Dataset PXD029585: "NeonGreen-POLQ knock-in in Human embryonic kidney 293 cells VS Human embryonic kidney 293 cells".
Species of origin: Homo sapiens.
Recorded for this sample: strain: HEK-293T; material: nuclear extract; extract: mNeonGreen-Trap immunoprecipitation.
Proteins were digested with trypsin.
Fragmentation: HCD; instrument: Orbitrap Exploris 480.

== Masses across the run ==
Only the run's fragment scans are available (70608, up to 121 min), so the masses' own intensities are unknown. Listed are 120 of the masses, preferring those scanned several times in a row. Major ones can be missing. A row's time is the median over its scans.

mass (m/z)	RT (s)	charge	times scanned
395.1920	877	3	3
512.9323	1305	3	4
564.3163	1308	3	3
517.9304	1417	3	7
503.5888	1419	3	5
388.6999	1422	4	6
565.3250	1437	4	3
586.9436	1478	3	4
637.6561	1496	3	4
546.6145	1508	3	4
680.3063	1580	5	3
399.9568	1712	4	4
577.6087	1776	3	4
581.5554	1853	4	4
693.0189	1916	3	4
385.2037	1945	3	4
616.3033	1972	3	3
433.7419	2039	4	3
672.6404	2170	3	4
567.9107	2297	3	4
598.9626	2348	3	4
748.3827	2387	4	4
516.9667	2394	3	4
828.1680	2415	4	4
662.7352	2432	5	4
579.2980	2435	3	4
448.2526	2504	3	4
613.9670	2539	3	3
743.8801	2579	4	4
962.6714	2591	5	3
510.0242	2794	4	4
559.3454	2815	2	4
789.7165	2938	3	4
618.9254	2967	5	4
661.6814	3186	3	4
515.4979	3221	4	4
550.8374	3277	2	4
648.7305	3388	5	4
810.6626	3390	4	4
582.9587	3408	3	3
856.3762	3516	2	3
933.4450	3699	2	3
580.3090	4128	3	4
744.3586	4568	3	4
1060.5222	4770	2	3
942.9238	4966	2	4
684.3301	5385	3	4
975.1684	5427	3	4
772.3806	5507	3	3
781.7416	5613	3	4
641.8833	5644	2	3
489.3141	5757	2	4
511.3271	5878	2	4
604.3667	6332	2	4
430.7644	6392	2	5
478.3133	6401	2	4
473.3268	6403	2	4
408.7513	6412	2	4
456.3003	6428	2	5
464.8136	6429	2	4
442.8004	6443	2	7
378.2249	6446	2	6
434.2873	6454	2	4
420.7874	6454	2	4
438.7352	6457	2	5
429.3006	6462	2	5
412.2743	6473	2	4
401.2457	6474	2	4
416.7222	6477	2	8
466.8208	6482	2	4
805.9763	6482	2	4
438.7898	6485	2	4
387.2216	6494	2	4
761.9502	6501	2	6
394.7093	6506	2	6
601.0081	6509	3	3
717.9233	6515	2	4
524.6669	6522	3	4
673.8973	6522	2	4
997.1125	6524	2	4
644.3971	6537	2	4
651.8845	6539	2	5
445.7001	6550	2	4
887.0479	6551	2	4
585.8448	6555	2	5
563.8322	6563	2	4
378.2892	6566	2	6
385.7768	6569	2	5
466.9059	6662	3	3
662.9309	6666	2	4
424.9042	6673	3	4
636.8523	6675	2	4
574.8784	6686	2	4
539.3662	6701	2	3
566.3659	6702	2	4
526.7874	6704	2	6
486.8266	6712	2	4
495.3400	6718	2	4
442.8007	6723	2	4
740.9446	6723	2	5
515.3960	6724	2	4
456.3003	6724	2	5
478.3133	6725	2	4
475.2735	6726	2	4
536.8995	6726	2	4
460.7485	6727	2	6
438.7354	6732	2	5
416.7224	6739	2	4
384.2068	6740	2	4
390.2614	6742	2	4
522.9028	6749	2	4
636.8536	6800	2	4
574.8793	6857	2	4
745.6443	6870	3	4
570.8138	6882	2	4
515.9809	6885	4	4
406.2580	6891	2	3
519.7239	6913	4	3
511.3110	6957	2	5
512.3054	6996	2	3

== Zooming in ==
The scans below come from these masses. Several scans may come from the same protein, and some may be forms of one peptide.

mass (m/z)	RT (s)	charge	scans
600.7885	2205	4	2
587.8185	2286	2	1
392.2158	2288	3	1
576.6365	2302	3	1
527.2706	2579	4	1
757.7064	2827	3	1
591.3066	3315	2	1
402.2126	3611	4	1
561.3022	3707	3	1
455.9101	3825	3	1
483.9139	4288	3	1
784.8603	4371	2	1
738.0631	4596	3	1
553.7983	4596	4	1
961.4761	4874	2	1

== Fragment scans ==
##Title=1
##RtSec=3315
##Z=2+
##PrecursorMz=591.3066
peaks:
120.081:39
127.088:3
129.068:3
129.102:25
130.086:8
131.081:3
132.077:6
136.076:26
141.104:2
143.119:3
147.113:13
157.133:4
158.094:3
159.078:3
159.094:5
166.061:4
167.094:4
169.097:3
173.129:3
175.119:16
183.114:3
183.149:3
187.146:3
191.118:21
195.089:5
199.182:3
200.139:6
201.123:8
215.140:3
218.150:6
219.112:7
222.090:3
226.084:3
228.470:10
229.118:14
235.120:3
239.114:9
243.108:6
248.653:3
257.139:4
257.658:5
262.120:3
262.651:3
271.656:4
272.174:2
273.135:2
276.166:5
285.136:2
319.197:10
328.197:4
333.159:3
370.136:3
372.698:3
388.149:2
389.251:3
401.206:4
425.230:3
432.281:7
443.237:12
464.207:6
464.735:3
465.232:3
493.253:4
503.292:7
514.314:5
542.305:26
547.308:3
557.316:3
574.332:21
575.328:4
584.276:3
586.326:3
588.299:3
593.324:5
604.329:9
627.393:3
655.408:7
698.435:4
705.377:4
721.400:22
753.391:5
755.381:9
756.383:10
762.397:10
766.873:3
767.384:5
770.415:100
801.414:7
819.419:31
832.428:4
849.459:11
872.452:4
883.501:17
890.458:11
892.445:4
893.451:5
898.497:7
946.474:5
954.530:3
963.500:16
Sequence: AFNQFANLTR, firm, 99%
From: Zinc finger protein 680 (ZNF680, Q8NEM1)
Explained peaks:
120.081,immonium F
721.400,y6
191.118,a2
574.332,y5
175.119,y1
963.500,y8
849.459,y7
219.112,b2
503.292,y4
276.166,y2
946.474,y8-NH3
832.428,y7-NH3
425.230,y7^2
333.159,b3
389.251,y3
158.094,y1-NH3

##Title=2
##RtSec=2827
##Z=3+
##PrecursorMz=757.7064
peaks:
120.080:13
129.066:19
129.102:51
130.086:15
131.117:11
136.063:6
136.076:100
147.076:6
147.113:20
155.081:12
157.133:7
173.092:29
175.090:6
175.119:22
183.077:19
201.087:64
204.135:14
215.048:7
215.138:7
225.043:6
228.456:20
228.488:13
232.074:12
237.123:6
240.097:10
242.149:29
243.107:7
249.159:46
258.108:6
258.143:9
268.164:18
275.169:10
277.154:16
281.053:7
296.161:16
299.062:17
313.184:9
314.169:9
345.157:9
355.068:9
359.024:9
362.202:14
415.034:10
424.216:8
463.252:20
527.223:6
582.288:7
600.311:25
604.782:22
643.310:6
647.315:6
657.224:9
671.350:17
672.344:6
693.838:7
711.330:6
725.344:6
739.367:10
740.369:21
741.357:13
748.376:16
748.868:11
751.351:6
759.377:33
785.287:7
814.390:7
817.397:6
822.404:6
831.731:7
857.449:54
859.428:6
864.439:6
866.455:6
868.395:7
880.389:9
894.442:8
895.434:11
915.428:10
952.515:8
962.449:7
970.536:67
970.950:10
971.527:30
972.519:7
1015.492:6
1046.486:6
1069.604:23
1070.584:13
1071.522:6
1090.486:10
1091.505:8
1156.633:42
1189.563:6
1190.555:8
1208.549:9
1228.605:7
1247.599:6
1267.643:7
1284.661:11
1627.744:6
Sequence: EAIQCVDNNQSVLVSAHTSAGK, firm, 99%
From: Exosome RNA helicase MTR4 (MTREX, P42285)
Explained peaks:
970.536,y10
201.087,b2
857.449,y9
129.102,y1-H2O
1156.633,y12
242.149,internal IQ
173.092,a2
600.311,y6
1069.604,y11
740.369,y8-H2O
147.113,y1
463.252,y5
129.066,internal AG
183.077,b2-H2O
671.350,y7
748.376,y15-NH3^2
296.161,b3-H2O
130.086,y1-NH3
204.135,y2
362.202,y4
741.357,y8-NH3
232.074,internal QC
275.169,y3
970.950,y19-NH3^2
915.428,y18^2
345.157,internal IQC
314.169,b3
313.184,internal AIQ
258.143,y3-NH3
424.216,b4-H2O
952.515,y10-H2O
814.390,y16^2
1267.643,y13-NH3
243.107,internal NQ
582.288,y6-H2O
527.223,b5-H2O
1071.522,y21^2

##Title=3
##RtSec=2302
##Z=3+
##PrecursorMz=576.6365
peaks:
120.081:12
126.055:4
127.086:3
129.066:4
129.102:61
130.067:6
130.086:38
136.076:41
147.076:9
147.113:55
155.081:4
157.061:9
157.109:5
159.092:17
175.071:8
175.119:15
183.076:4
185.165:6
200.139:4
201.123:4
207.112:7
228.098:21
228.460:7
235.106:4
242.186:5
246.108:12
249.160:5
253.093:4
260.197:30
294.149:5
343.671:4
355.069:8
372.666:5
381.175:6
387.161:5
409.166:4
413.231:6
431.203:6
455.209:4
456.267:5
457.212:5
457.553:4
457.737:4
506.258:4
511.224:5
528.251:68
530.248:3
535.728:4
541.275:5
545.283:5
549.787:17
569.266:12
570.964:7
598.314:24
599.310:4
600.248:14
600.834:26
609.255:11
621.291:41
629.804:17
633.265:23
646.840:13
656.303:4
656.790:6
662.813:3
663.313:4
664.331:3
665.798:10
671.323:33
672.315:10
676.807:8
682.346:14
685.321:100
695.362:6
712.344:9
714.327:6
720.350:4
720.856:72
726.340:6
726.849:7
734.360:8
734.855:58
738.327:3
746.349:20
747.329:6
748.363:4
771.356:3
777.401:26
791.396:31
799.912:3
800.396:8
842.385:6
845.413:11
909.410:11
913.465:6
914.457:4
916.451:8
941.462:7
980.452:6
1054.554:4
Sequence: RGAAGDWGERANQVLK, firm, 99%
From: Nucleolar and coiled-body phosphoprotein 1 (NOLC1, Q14978)
Explained peaks:
685.321,b13^2
528.251,b6
129.102,y1-H2O
734.855,b14^2
147.113,y1
621.291,b12^2
130.086,y1-NH3
791.396,b15^2
260.197,y2
777.401,y15-H2O^2
159.092,immonium W
676.807,b13-NH3^2
570.964,precursor-NH3^3
714.327,b7
726.340,b14-NH3^2
242.186,y2-H2O
511.224,b6-NH3
129.066,internal GA
771.356,b8

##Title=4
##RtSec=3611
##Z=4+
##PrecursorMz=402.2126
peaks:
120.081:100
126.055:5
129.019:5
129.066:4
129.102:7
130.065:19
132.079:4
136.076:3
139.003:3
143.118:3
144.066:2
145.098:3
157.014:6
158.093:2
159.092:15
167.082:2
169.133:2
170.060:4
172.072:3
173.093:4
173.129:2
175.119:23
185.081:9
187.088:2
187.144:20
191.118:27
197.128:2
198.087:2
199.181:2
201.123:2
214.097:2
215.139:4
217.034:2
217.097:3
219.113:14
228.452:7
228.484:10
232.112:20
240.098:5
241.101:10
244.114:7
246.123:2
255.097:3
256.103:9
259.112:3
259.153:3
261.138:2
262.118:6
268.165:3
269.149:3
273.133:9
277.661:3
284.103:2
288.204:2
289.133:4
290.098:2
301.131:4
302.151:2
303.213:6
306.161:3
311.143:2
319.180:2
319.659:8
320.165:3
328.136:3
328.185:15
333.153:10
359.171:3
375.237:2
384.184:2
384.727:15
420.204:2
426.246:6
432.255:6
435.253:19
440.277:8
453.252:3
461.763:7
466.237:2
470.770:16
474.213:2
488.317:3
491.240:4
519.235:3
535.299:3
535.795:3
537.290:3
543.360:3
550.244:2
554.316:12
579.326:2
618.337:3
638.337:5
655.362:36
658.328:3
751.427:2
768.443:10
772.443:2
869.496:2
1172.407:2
Sequence: AFNWFATLTNHKR, firm, 99%
From: Zinc finger protein 680 (ZNF680, Q8NEM1)
Explained peaks:
120.081,immonium F
655.362,y5
191.118,a2
175.119,y1
187.144,internal TL-CO
435.253,y7^2
470.770,y8^2
159.092,immonium W
384.727,y6^2
328.185,y5^2
219.113,b2
554.316,y4
333.153,b3
768.443,y6
273.133,internal NW-CO
440.277,y3
461.763,y8-H2O^2
303.213,y2
262.118,internal FN
426.246,y7-H2O^2
638.337,y5-NH3
215.139,internal TL
301.131,internal NW
491.240,a4
173.093,internal AT
537.290,y4-NH3
535.795,y9-NH3^2
277.661,y4^2
519.235,b4
269.149,y4-NH3^2
145.098,internal AT-CO
535.299,y9-H2O^2
869.496,y7
197.128,internal TL-H2O
751.427,y6-NH3
319.180,y5-H2O^2
466.237,internal LTNH
158.093,y1-NH3

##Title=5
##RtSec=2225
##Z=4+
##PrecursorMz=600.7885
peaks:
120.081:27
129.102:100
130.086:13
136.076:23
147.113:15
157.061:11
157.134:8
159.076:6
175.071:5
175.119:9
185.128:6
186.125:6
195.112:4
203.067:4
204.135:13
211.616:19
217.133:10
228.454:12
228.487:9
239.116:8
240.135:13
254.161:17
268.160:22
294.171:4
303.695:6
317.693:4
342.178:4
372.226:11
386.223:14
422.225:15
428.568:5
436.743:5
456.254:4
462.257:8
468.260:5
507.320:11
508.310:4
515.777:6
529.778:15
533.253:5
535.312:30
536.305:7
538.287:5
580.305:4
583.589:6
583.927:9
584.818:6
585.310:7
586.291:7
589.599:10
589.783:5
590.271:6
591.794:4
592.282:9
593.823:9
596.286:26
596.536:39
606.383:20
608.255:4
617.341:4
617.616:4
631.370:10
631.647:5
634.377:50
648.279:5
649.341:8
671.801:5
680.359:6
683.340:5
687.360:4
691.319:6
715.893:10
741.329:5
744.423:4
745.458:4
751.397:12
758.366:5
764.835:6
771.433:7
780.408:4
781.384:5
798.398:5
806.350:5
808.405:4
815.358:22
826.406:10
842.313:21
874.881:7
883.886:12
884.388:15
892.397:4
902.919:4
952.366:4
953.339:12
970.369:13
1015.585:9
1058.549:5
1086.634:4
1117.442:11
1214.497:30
Sequence: unknown

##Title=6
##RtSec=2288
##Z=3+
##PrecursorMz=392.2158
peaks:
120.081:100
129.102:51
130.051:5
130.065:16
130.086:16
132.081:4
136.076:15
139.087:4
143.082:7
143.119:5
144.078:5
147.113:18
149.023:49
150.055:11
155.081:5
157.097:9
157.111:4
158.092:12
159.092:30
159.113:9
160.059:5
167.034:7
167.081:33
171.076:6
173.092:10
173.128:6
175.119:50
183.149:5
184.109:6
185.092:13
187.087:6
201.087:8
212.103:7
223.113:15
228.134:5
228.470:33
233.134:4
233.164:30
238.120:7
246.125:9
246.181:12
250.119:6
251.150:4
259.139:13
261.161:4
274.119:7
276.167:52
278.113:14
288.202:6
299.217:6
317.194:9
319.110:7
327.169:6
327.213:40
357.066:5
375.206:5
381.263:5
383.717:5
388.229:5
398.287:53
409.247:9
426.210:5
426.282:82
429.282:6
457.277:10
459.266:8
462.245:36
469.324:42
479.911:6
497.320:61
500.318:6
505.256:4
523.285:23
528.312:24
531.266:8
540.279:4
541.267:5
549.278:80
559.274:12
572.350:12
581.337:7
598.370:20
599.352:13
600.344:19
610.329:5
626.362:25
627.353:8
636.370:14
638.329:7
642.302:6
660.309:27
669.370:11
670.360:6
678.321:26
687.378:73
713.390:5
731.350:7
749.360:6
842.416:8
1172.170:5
Sequence: RLGVAESWTR, firm, 99%
From: Peptidyl-tRNA hydrolase (PTRH1, Q86Y79)
Explained peaks:
426.282,b4
549.278,y4
497.320,b5
398.287,a4
276.167,y2
175.119,y1
469.324,a5
327.213,b3
462.245,y3
159.092,immonium W
660.309,y5-H2O
678.321,y5
626.362,b6
598.370,a6
223.113,y3-NH3^2
259.139,y2-NH3
158.092,y1-NH3
531.266,y4-H2O
731.350,y6-H2O
749.360,y6
299.217,a3
228.134,internal GVA
713.390,b7

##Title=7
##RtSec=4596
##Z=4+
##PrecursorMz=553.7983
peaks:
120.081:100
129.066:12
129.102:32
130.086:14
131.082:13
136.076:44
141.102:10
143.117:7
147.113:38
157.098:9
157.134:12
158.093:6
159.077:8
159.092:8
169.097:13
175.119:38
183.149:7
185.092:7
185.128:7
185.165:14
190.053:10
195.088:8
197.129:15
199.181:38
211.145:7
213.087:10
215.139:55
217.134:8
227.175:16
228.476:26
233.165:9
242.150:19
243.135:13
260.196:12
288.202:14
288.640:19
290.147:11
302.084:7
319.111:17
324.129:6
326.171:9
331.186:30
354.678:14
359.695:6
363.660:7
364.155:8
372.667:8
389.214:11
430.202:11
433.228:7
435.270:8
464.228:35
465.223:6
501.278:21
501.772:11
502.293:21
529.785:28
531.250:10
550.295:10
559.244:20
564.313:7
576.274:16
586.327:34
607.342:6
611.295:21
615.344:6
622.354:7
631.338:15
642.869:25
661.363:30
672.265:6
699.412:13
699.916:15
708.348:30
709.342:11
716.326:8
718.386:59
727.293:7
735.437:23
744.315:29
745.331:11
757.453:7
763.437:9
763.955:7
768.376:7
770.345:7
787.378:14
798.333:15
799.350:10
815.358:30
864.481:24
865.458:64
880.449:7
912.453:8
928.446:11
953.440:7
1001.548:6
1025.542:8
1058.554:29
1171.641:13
Sequence: SARDEQGALLLGHELQSFLK, firm, 99%
From: HMG domain-containing protein 4 (HMGXB4, Q9UGU5)
Explained peaks:
120.081,immonium F
147.113,y1
586.327,y10^2
129.102,y1-H2O
815.358,b8
744.315,b7
1058.554,y9
529.785,y9^2
642.869,y11^2
864.481,y7
735.437,y6
501.278,y8^2
559.244,b5
242.150,internal GAL
798.333,b8-NH3
699.916,y12^2 M+1
130.086,y1-NH3
131.082,a2
699.412,y12^2
1171.641,y10
260.196,y2
928.446,b9
430.202,b4
531.250,a5
763.437,y14^2
372.667,b7^2
716.326,a7
364.155,b7-NH3^2
159.077,b2
363.660,b7-H2O^2
622.354,y5
727.293,b7-NH3
158.093,b3^2
1001.548,y8
324.129,internal GHE
Looks chimeric with: ELFGPELFR [z=2] - y1 175.119, b2 243.135, y3 435.270, y4 564.313, y5 661.363, y6 718.386, y7 865.458

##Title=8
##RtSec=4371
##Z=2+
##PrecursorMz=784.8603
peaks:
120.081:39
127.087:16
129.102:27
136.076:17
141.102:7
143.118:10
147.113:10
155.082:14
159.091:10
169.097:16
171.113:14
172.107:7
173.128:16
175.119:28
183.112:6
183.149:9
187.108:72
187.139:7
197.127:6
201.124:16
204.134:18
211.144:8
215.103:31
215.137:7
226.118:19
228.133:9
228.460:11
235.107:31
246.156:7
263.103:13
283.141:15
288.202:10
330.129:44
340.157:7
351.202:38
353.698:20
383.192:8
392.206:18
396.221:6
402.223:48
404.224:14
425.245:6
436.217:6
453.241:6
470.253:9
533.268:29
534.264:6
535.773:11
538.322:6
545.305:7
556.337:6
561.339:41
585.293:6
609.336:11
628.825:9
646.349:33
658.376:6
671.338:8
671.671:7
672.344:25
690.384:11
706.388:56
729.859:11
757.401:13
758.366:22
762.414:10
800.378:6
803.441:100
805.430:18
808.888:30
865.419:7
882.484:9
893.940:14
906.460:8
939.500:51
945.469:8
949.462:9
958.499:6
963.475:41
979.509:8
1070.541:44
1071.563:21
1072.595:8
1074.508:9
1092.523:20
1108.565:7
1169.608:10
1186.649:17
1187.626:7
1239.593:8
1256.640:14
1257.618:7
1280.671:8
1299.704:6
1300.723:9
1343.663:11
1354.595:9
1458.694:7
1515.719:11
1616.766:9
Sequence: DVDFEGTDEPIFGK, firm, 99%
From: Exosome RNA helicase MTR4 (MTREX, P42285)
Explained peaks:
187.108,a2
330.129,b3
561.339,y5
963.475,y9
120.081,immonium F
351.202,y3
215.103,b2
129.102,y1-H2O
1092.523,y10
204.134,y2
690.384,y6
147.113,y1
1074.508,y10-H2O
906.460,y8
1239.593,y11
945.469,y9-H2O
Looks chimeric with: VTLEYRPVIDKTLNEADCATVPPAIRSY [z=4] - b2 201.124, y5 609.336, y6 706.388, b6 762.414, y7 803.441, b10 1186.649

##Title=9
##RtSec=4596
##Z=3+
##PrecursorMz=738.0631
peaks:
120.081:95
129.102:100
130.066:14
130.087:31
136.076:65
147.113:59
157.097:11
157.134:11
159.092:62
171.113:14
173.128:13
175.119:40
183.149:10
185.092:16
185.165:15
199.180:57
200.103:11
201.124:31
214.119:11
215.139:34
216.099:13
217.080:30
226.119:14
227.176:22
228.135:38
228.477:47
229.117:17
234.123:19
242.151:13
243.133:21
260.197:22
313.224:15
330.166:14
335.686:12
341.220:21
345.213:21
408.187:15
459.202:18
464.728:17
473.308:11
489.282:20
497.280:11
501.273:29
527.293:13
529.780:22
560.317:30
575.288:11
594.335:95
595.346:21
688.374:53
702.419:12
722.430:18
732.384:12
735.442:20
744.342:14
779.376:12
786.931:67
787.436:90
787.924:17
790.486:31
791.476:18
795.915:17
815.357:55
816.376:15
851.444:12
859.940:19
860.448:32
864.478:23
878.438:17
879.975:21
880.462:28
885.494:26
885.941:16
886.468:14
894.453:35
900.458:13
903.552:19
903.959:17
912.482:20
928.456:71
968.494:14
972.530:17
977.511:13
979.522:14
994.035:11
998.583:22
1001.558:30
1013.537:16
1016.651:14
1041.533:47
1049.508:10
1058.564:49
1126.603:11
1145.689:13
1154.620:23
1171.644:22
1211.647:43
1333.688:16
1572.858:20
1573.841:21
Same neutral mass as scan 7, at another charge and at about the same time. Shared peaks include that scan's y2, y6, y7, y8, y8^2, y9, y9^2 and y10.
Sequence: SARDEQGALLLGHELQSFLK, firm, 99%
From: HMG domain-containing protein 4 (HMGXB4, Q9UGU5)
Explained peaks:
129.102,y1-H2O
120.081,immonium F
928.456,b9
147.113,y1
815.357,b8
1058.564,y9
1041.533,b10
1211.647,b12
894.453,b17-H2O^2
860.448,b16^2 M+1
130.087,y1-NH3
1001.558,y8
501.273,y8^2
1154.620,b11
864.478,y7
529.780,y9^2
1171.644,y10
260.197,y2
735.442,y6
859.940,b16^2
795.915,b15^2
464.728,b9^2
1013.537,a10
408.187,b8^2
968.494,b18-NH3^2
744.342,b7
900.458,a9
242.151,internal GAL
732.384,precursor-NH3^3
851.444,b16-NH3^2

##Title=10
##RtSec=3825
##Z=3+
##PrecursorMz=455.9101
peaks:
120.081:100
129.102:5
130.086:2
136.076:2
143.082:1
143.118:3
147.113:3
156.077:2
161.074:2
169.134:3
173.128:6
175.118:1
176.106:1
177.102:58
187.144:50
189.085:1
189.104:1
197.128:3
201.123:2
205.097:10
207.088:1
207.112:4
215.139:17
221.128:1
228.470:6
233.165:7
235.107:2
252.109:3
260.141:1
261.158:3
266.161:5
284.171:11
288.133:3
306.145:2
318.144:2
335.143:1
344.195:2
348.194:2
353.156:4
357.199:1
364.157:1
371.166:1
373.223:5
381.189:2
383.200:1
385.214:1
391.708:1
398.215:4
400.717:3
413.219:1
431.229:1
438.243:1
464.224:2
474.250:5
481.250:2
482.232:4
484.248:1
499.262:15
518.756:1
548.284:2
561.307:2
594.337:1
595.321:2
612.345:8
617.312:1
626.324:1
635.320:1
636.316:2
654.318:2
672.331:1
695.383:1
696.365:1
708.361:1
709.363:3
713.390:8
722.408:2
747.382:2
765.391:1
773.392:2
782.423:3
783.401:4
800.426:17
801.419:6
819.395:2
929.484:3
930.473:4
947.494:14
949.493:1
Sequence: GFTLFSTLTNHK, firm, 99%
From: Zinc finger protein 680 (ZNF680, Q8NEM1)
Explained peaks:
120.081,immonium F
177.102,a2
187.144,internal TL-CO
800.426,y7
215.139,internal TL
499.262,y4
947.494,y8
284.171,y2
205.097,b2
612.345,y5
713.390,y6
233.165,internal LF-CO
266.161,y2-H2O
474.250,y8^2
129.102,y1-H2O
398.215,y3
207.112,internal FS-CO
482.232,y4-NH3
353.156,internal TNH
930.473,y8-NH3
783.401,y7-NH3
147.113,y1
197.128,internal TL-H2O
261.158,internal LF
252.109,internal NH
400.717,y7^2
288.133,b3-H2O
929.484,y8-H2O
235.107,internal FS
306.145,b3
130.086,y1-NH3
381.189,y3-NH3
348.194,y6-H2O^2
548.284,b5-H2O
481.250,y4-H2O
595.321,y5-NH3
696.365,y6-NH3
695.383,y6-H2O
357.199,y6^2
635.320,b6-H2O
594.337,y5-H2O
391.708,y7-H2O^2
335.143,internal TNH-H2O
189.085,internal ST

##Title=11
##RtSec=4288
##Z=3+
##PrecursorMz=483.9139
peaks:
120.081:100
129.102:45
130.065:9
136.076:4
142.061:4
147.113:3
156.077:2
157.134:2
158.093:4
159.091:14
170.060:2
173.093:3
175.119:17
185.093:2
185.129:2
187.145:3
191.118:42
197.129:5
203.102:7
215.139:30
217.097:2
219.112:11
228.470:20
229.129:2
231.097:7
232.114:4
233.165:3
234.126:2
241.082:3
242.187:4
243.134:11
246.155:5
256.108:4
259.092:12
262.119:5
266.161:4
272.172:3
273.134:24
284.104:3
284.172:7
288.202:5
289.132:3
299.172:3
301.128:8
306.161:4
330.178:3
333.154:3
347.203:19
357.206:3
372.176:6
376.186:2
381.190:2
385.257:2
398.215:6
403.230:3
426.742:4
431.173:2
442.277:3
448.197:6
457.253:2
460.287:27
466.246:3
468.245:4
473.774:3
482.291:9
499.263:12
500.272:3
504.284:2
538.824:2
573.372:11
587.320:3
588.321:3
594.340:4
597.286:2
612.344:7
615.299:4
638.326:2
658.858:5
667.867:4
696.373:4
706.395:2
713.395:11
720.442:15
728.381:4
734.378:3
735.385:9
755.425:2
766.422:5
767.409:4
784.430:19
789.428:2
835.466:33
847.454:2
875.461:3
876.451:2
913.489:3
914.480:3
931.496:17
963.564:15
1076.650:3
Relative to scan 4, the neutral mass is about 156.10 Da lighter. The peaks in common include that scan's b2 and b3. Moved by the same mass: scan 4's y2 to 147.113 (y1 here), y3 to 284.172 (y2 here), y4 to 398.215 (y3 here), y5 to 499.263 (y4 here), y6 to 612.344 (y5 here).
Sequence: AFNWFATLTNHK, firm, 99%
From: Zinc finger protein 680 (ZNF680, Q8NEM1)
Explained peaks:
120.081,immonium F
129.102,y1-H2O
191.118,a2
784.430,y7
931.496,y8
159.091,immonium W
499.263,y4
713.395,y6
219.112,b2
284.172,y2
612.344,y5
448.197,internal FNW
398.215,y3
766.422,y7-H2O
594.340,y5-H2O
266.161,y2-H2O
696.373,y6-NH3
767.409,y7-NH3
913.489,y8-H2O
914.480,y8-NH3
333.154,b3
147.113,y1
466.246,y8^2
357.206,y6^2
457.253,y8-H2O^2
381.190,y3-NH3
Looks chimeric with: IEEIKDFLLTAR [z=3] - y1 175.119, b2 243.134, y2 246.155, y3 347.203, b3 372.176, y4 460.287, y5 573.372, y6 720.442, b6 728.381, y7 835.466, y8 963.564, y9 1076.650

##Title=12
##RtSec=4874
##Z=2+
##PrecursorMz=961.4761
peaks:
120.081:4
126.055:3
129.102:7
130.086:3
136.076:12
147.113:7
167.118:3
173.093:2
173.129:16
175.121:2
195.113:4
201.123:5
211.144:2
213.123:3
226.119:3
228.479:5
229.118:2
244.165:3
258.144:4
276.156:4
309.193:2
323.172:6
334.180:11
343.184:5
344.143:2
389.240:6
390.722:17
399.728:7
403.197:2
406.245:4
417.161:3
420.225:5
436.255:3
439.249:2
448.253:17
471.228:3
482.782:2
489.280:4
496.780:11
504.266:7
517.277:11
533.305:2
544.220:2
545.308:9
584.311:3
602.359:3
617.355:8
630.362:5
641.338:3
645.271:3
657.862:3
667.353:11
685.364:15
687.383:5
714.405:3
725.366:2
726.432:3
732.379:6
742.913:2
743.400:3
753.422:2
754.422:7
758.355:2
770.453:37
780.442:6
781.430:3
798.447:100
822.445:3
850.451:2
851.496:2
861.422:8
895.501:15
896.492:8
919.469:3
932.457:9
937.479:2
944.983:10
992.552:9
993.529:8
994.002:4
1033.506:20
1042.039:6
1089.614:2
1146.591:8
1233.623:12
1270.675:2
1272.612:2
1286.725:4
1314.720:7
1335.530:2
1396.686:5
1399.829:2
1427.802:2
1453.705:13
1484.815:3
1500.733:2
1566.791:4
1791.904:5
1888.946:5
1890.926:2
Sequence: unidentified

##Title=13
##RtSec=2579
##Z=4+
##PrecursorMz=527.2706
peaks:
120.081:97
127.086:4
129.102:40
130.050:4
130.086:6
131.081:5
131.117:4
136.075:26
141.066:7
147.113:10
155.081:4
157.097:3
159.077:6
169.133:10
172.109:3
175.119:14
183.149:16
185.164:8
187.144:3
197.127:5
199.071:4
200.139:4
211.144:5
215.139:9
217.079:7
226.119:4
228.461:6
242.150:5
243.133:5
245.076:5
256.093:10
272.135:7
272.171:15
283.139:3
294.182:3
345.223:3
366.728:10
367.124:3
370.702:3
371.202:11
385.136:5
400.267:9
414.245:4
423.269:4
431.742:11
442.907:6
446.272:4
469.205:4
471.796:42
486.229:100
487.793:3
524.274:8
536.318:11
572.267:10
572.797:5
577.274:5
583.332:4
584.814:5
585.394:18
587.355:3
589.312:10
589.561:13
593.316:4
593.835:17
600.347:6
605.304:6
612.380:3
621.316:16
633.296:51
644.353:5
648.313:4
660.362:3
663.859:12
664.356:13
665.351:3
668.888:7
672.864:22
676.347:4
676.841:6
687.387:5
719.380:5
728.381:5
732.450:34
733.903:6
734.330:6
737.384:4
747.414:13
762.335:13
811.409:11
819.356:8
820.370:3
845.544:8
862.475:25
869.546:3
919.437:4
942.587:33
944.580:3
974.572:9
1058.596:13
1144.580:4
Sequence: RDVDFEGTDEPIFGKKPR, firm, 99%
From: Exosome RNA helicase MTR4 (MTREX, P42285)
Explained peaks:
486.229,b4
120.081,immonium F
633.296,b5
471.796,y8^2
732.450,y6
942.587,y8
672.864,y12^2
593.835,y10^2
183.149,internal PI-CO
272.171,y2
175.119,y1
664.356,y12-NH3^2
762.335,b6
663.859,y12-H2O^2
536.318,y9^2
371.202,b3
366.728,y6^2
400.267,y3
819.356,b7
141.066,internal GT-H2O
217.079,internal TD
272.135,b2
605.304,a5
159.077,internal GT
211.144,internal PI
245.076,internal DE
644.353,y11^2
728.381,y13-H2O^2
131.081,internal GT-CO
446.272,internal IFGK
199.071,internal TD-H2O
423.269,y7^2
469.205,b4-NH3
737.384,y13^2

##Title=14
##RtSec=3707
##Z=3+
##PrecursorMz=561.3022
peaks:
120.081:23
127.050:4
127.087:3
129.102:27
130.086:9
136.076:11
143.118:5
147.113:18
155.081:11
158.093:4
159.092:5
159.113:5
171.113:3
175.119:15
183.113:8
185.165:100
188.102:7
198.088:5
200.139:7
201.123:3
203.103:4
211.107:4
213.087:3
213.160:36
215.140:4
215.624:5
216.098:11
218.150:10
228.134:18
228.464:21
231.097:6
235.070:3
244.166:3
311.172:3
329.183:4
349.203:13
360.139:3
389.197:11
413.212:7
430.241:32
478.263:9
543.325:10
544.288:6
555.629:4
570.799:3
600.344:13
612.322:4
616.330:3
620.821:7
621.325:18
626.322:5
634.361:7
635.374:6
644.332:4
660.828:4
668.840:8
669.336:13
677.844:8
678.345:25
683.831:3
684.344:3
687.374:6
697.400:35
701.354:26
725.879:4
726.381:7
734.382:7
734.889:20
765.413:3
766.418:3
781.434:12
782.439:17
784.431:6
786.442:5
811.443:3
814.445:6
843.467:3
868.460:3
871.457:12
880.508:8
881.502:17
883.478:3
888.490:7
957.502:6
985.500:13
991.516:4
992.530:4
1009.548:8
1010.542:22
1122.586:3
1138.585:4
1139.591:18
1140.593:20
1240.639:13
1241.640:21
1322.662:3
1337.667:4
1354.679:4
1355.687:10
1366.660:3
Sequence: RWMVAGLGNPGLPGTR, firm, 99%
From: Peptidyl-tRNA hydrolase (PTRH1, Q86Y79)
Explained peaks:
697.400,y7
430.241,y4
701.354,b6
228.134,internal VAG
175.119,y1
600.344,y6
985.500,b9
349.203,y7^2
871.457,b8
543.325,y5
413.212,y4-NH3
957.502,a9
814.445,b7
159.092,immonium W
786.442,a7
626.322,b5-H2O
215.624,y4^2
644.332,b5
555.629,precursor-NH3^3
158.093,y1-NH3
868.460,y9
811.443,y8
843.467,a8
Looks chimeric with: LVINTEEVFRPYAK [z=3] - y1 147.113, b2 213.160, y2 218.150, y4 478.263, y6 781.434, y7 880.508, y8 1009.548, y9 1138.585

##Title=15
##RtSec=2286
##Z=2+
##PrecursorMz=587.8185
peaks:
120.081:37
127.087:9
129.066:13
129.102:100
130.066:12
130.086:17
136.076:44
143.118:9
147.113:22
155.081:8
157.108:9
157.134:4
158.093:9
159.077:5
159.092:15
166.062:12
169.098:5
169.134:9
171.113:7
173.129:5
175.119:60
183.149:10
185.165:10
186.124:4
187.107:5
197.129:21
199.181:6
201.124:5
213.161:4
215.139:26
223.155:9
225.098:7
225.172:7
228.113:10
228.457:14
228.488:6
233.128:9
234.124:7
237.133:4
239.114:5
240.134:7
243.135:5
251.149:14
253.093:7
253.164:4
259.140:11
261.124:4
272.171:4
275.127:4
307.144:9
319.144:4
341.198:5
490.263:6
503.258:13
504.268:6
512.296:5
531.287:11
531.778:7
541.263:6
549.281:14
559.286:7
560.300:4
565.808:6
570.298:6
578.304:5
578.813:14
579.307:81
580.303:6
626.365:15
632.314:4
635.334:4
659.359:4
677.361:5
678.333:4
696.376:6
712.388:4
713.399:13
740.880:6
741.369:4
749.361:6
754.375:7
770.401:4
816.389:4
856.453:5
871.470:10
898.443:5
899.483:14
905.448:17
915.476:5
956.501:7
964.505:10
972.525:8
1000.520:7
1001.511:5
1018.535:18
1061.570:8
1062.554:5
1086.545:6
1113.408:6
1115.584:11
The same neutral mass as scan 6, at another charge and at about the same time. Shared peaks include that scan's b6, b7, y1, y4, y5 and y6.
Sequence: RLGVAESWTR, firm, 99%
From: Peptidyl-tRNA hydrolase (PTRH1, Q86Y79)
Explained peaks:
579.307,precursor-NH3^2
175.119,y1
1018.535,y9
905.448,y8
626.365,b6
159.092,immonium W
549.281,y4
899.483,b8
578.813,precursor-H2O^2
713.399,b7
259.140,y2-NH3
157.108,y1-H2O
158.093,y1-NH3
972.525,a9
1000.520,b9
749.361,y6
696.376,b7-NH3
1001.511,y9-NH3
253.164,b2-NH3
678.333,y5

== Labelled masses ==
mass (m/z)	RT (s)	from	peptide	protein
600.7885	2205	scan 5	not assigned	-
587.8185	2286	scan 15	RLGVAESWTR	PTRH1
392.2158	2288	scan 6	RLGVAESWTR	PTRH1
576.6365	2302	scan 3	RGAAGDWGERANQVLK	NOLC1
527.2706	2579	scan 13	RDVDFEGTDEPIFGKKPR	MTREX
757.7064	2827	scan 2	EAIQCVDNNQSVLVSAHTSAGK	MTREX
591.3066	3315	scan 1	AFNQFANLTR	ZNF680
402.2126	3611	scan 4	AFNWFATLTNHKR	ZNF680
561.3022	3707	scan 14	RWMVAGLGNPGLPGTR	PTRH1
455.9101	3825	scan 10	GFTLFSTLTNHK	ZNF680
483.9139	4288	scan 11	AFNWFATLTNHK	ZNF680
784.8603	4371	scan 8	DVDFEGTDEPIFGK	MTREX
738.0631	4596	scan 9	SARDEQGALLLGHELQSFLK	HMGXB4
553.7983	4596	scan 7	SARDEQGALLLGHELQSFLK	HMGXB4
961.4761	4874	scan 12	not assigned	-

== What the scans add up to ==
- Scans 1, 4, 10 and 11: 4 peptides of Zinc finger protein 680 (ZNF680, Q8NEM1). These scans cover residues 302-314, 358-367 and 442-453 of its 530 residues.
- Scans 2, 8 and 13: 3 peptides of Exosome RNA helicase MTR4 (MTREX, P42285). These scans cover residues 64-81 and 146-167 of its 1042 residues.
- Scans 6, 14 and 15: 2 peptides of Peptidyl-tRNA hydrolase (PTRH1, Q86Y79). These scans cover residues 30-45 and 59-68 of its 214 residues.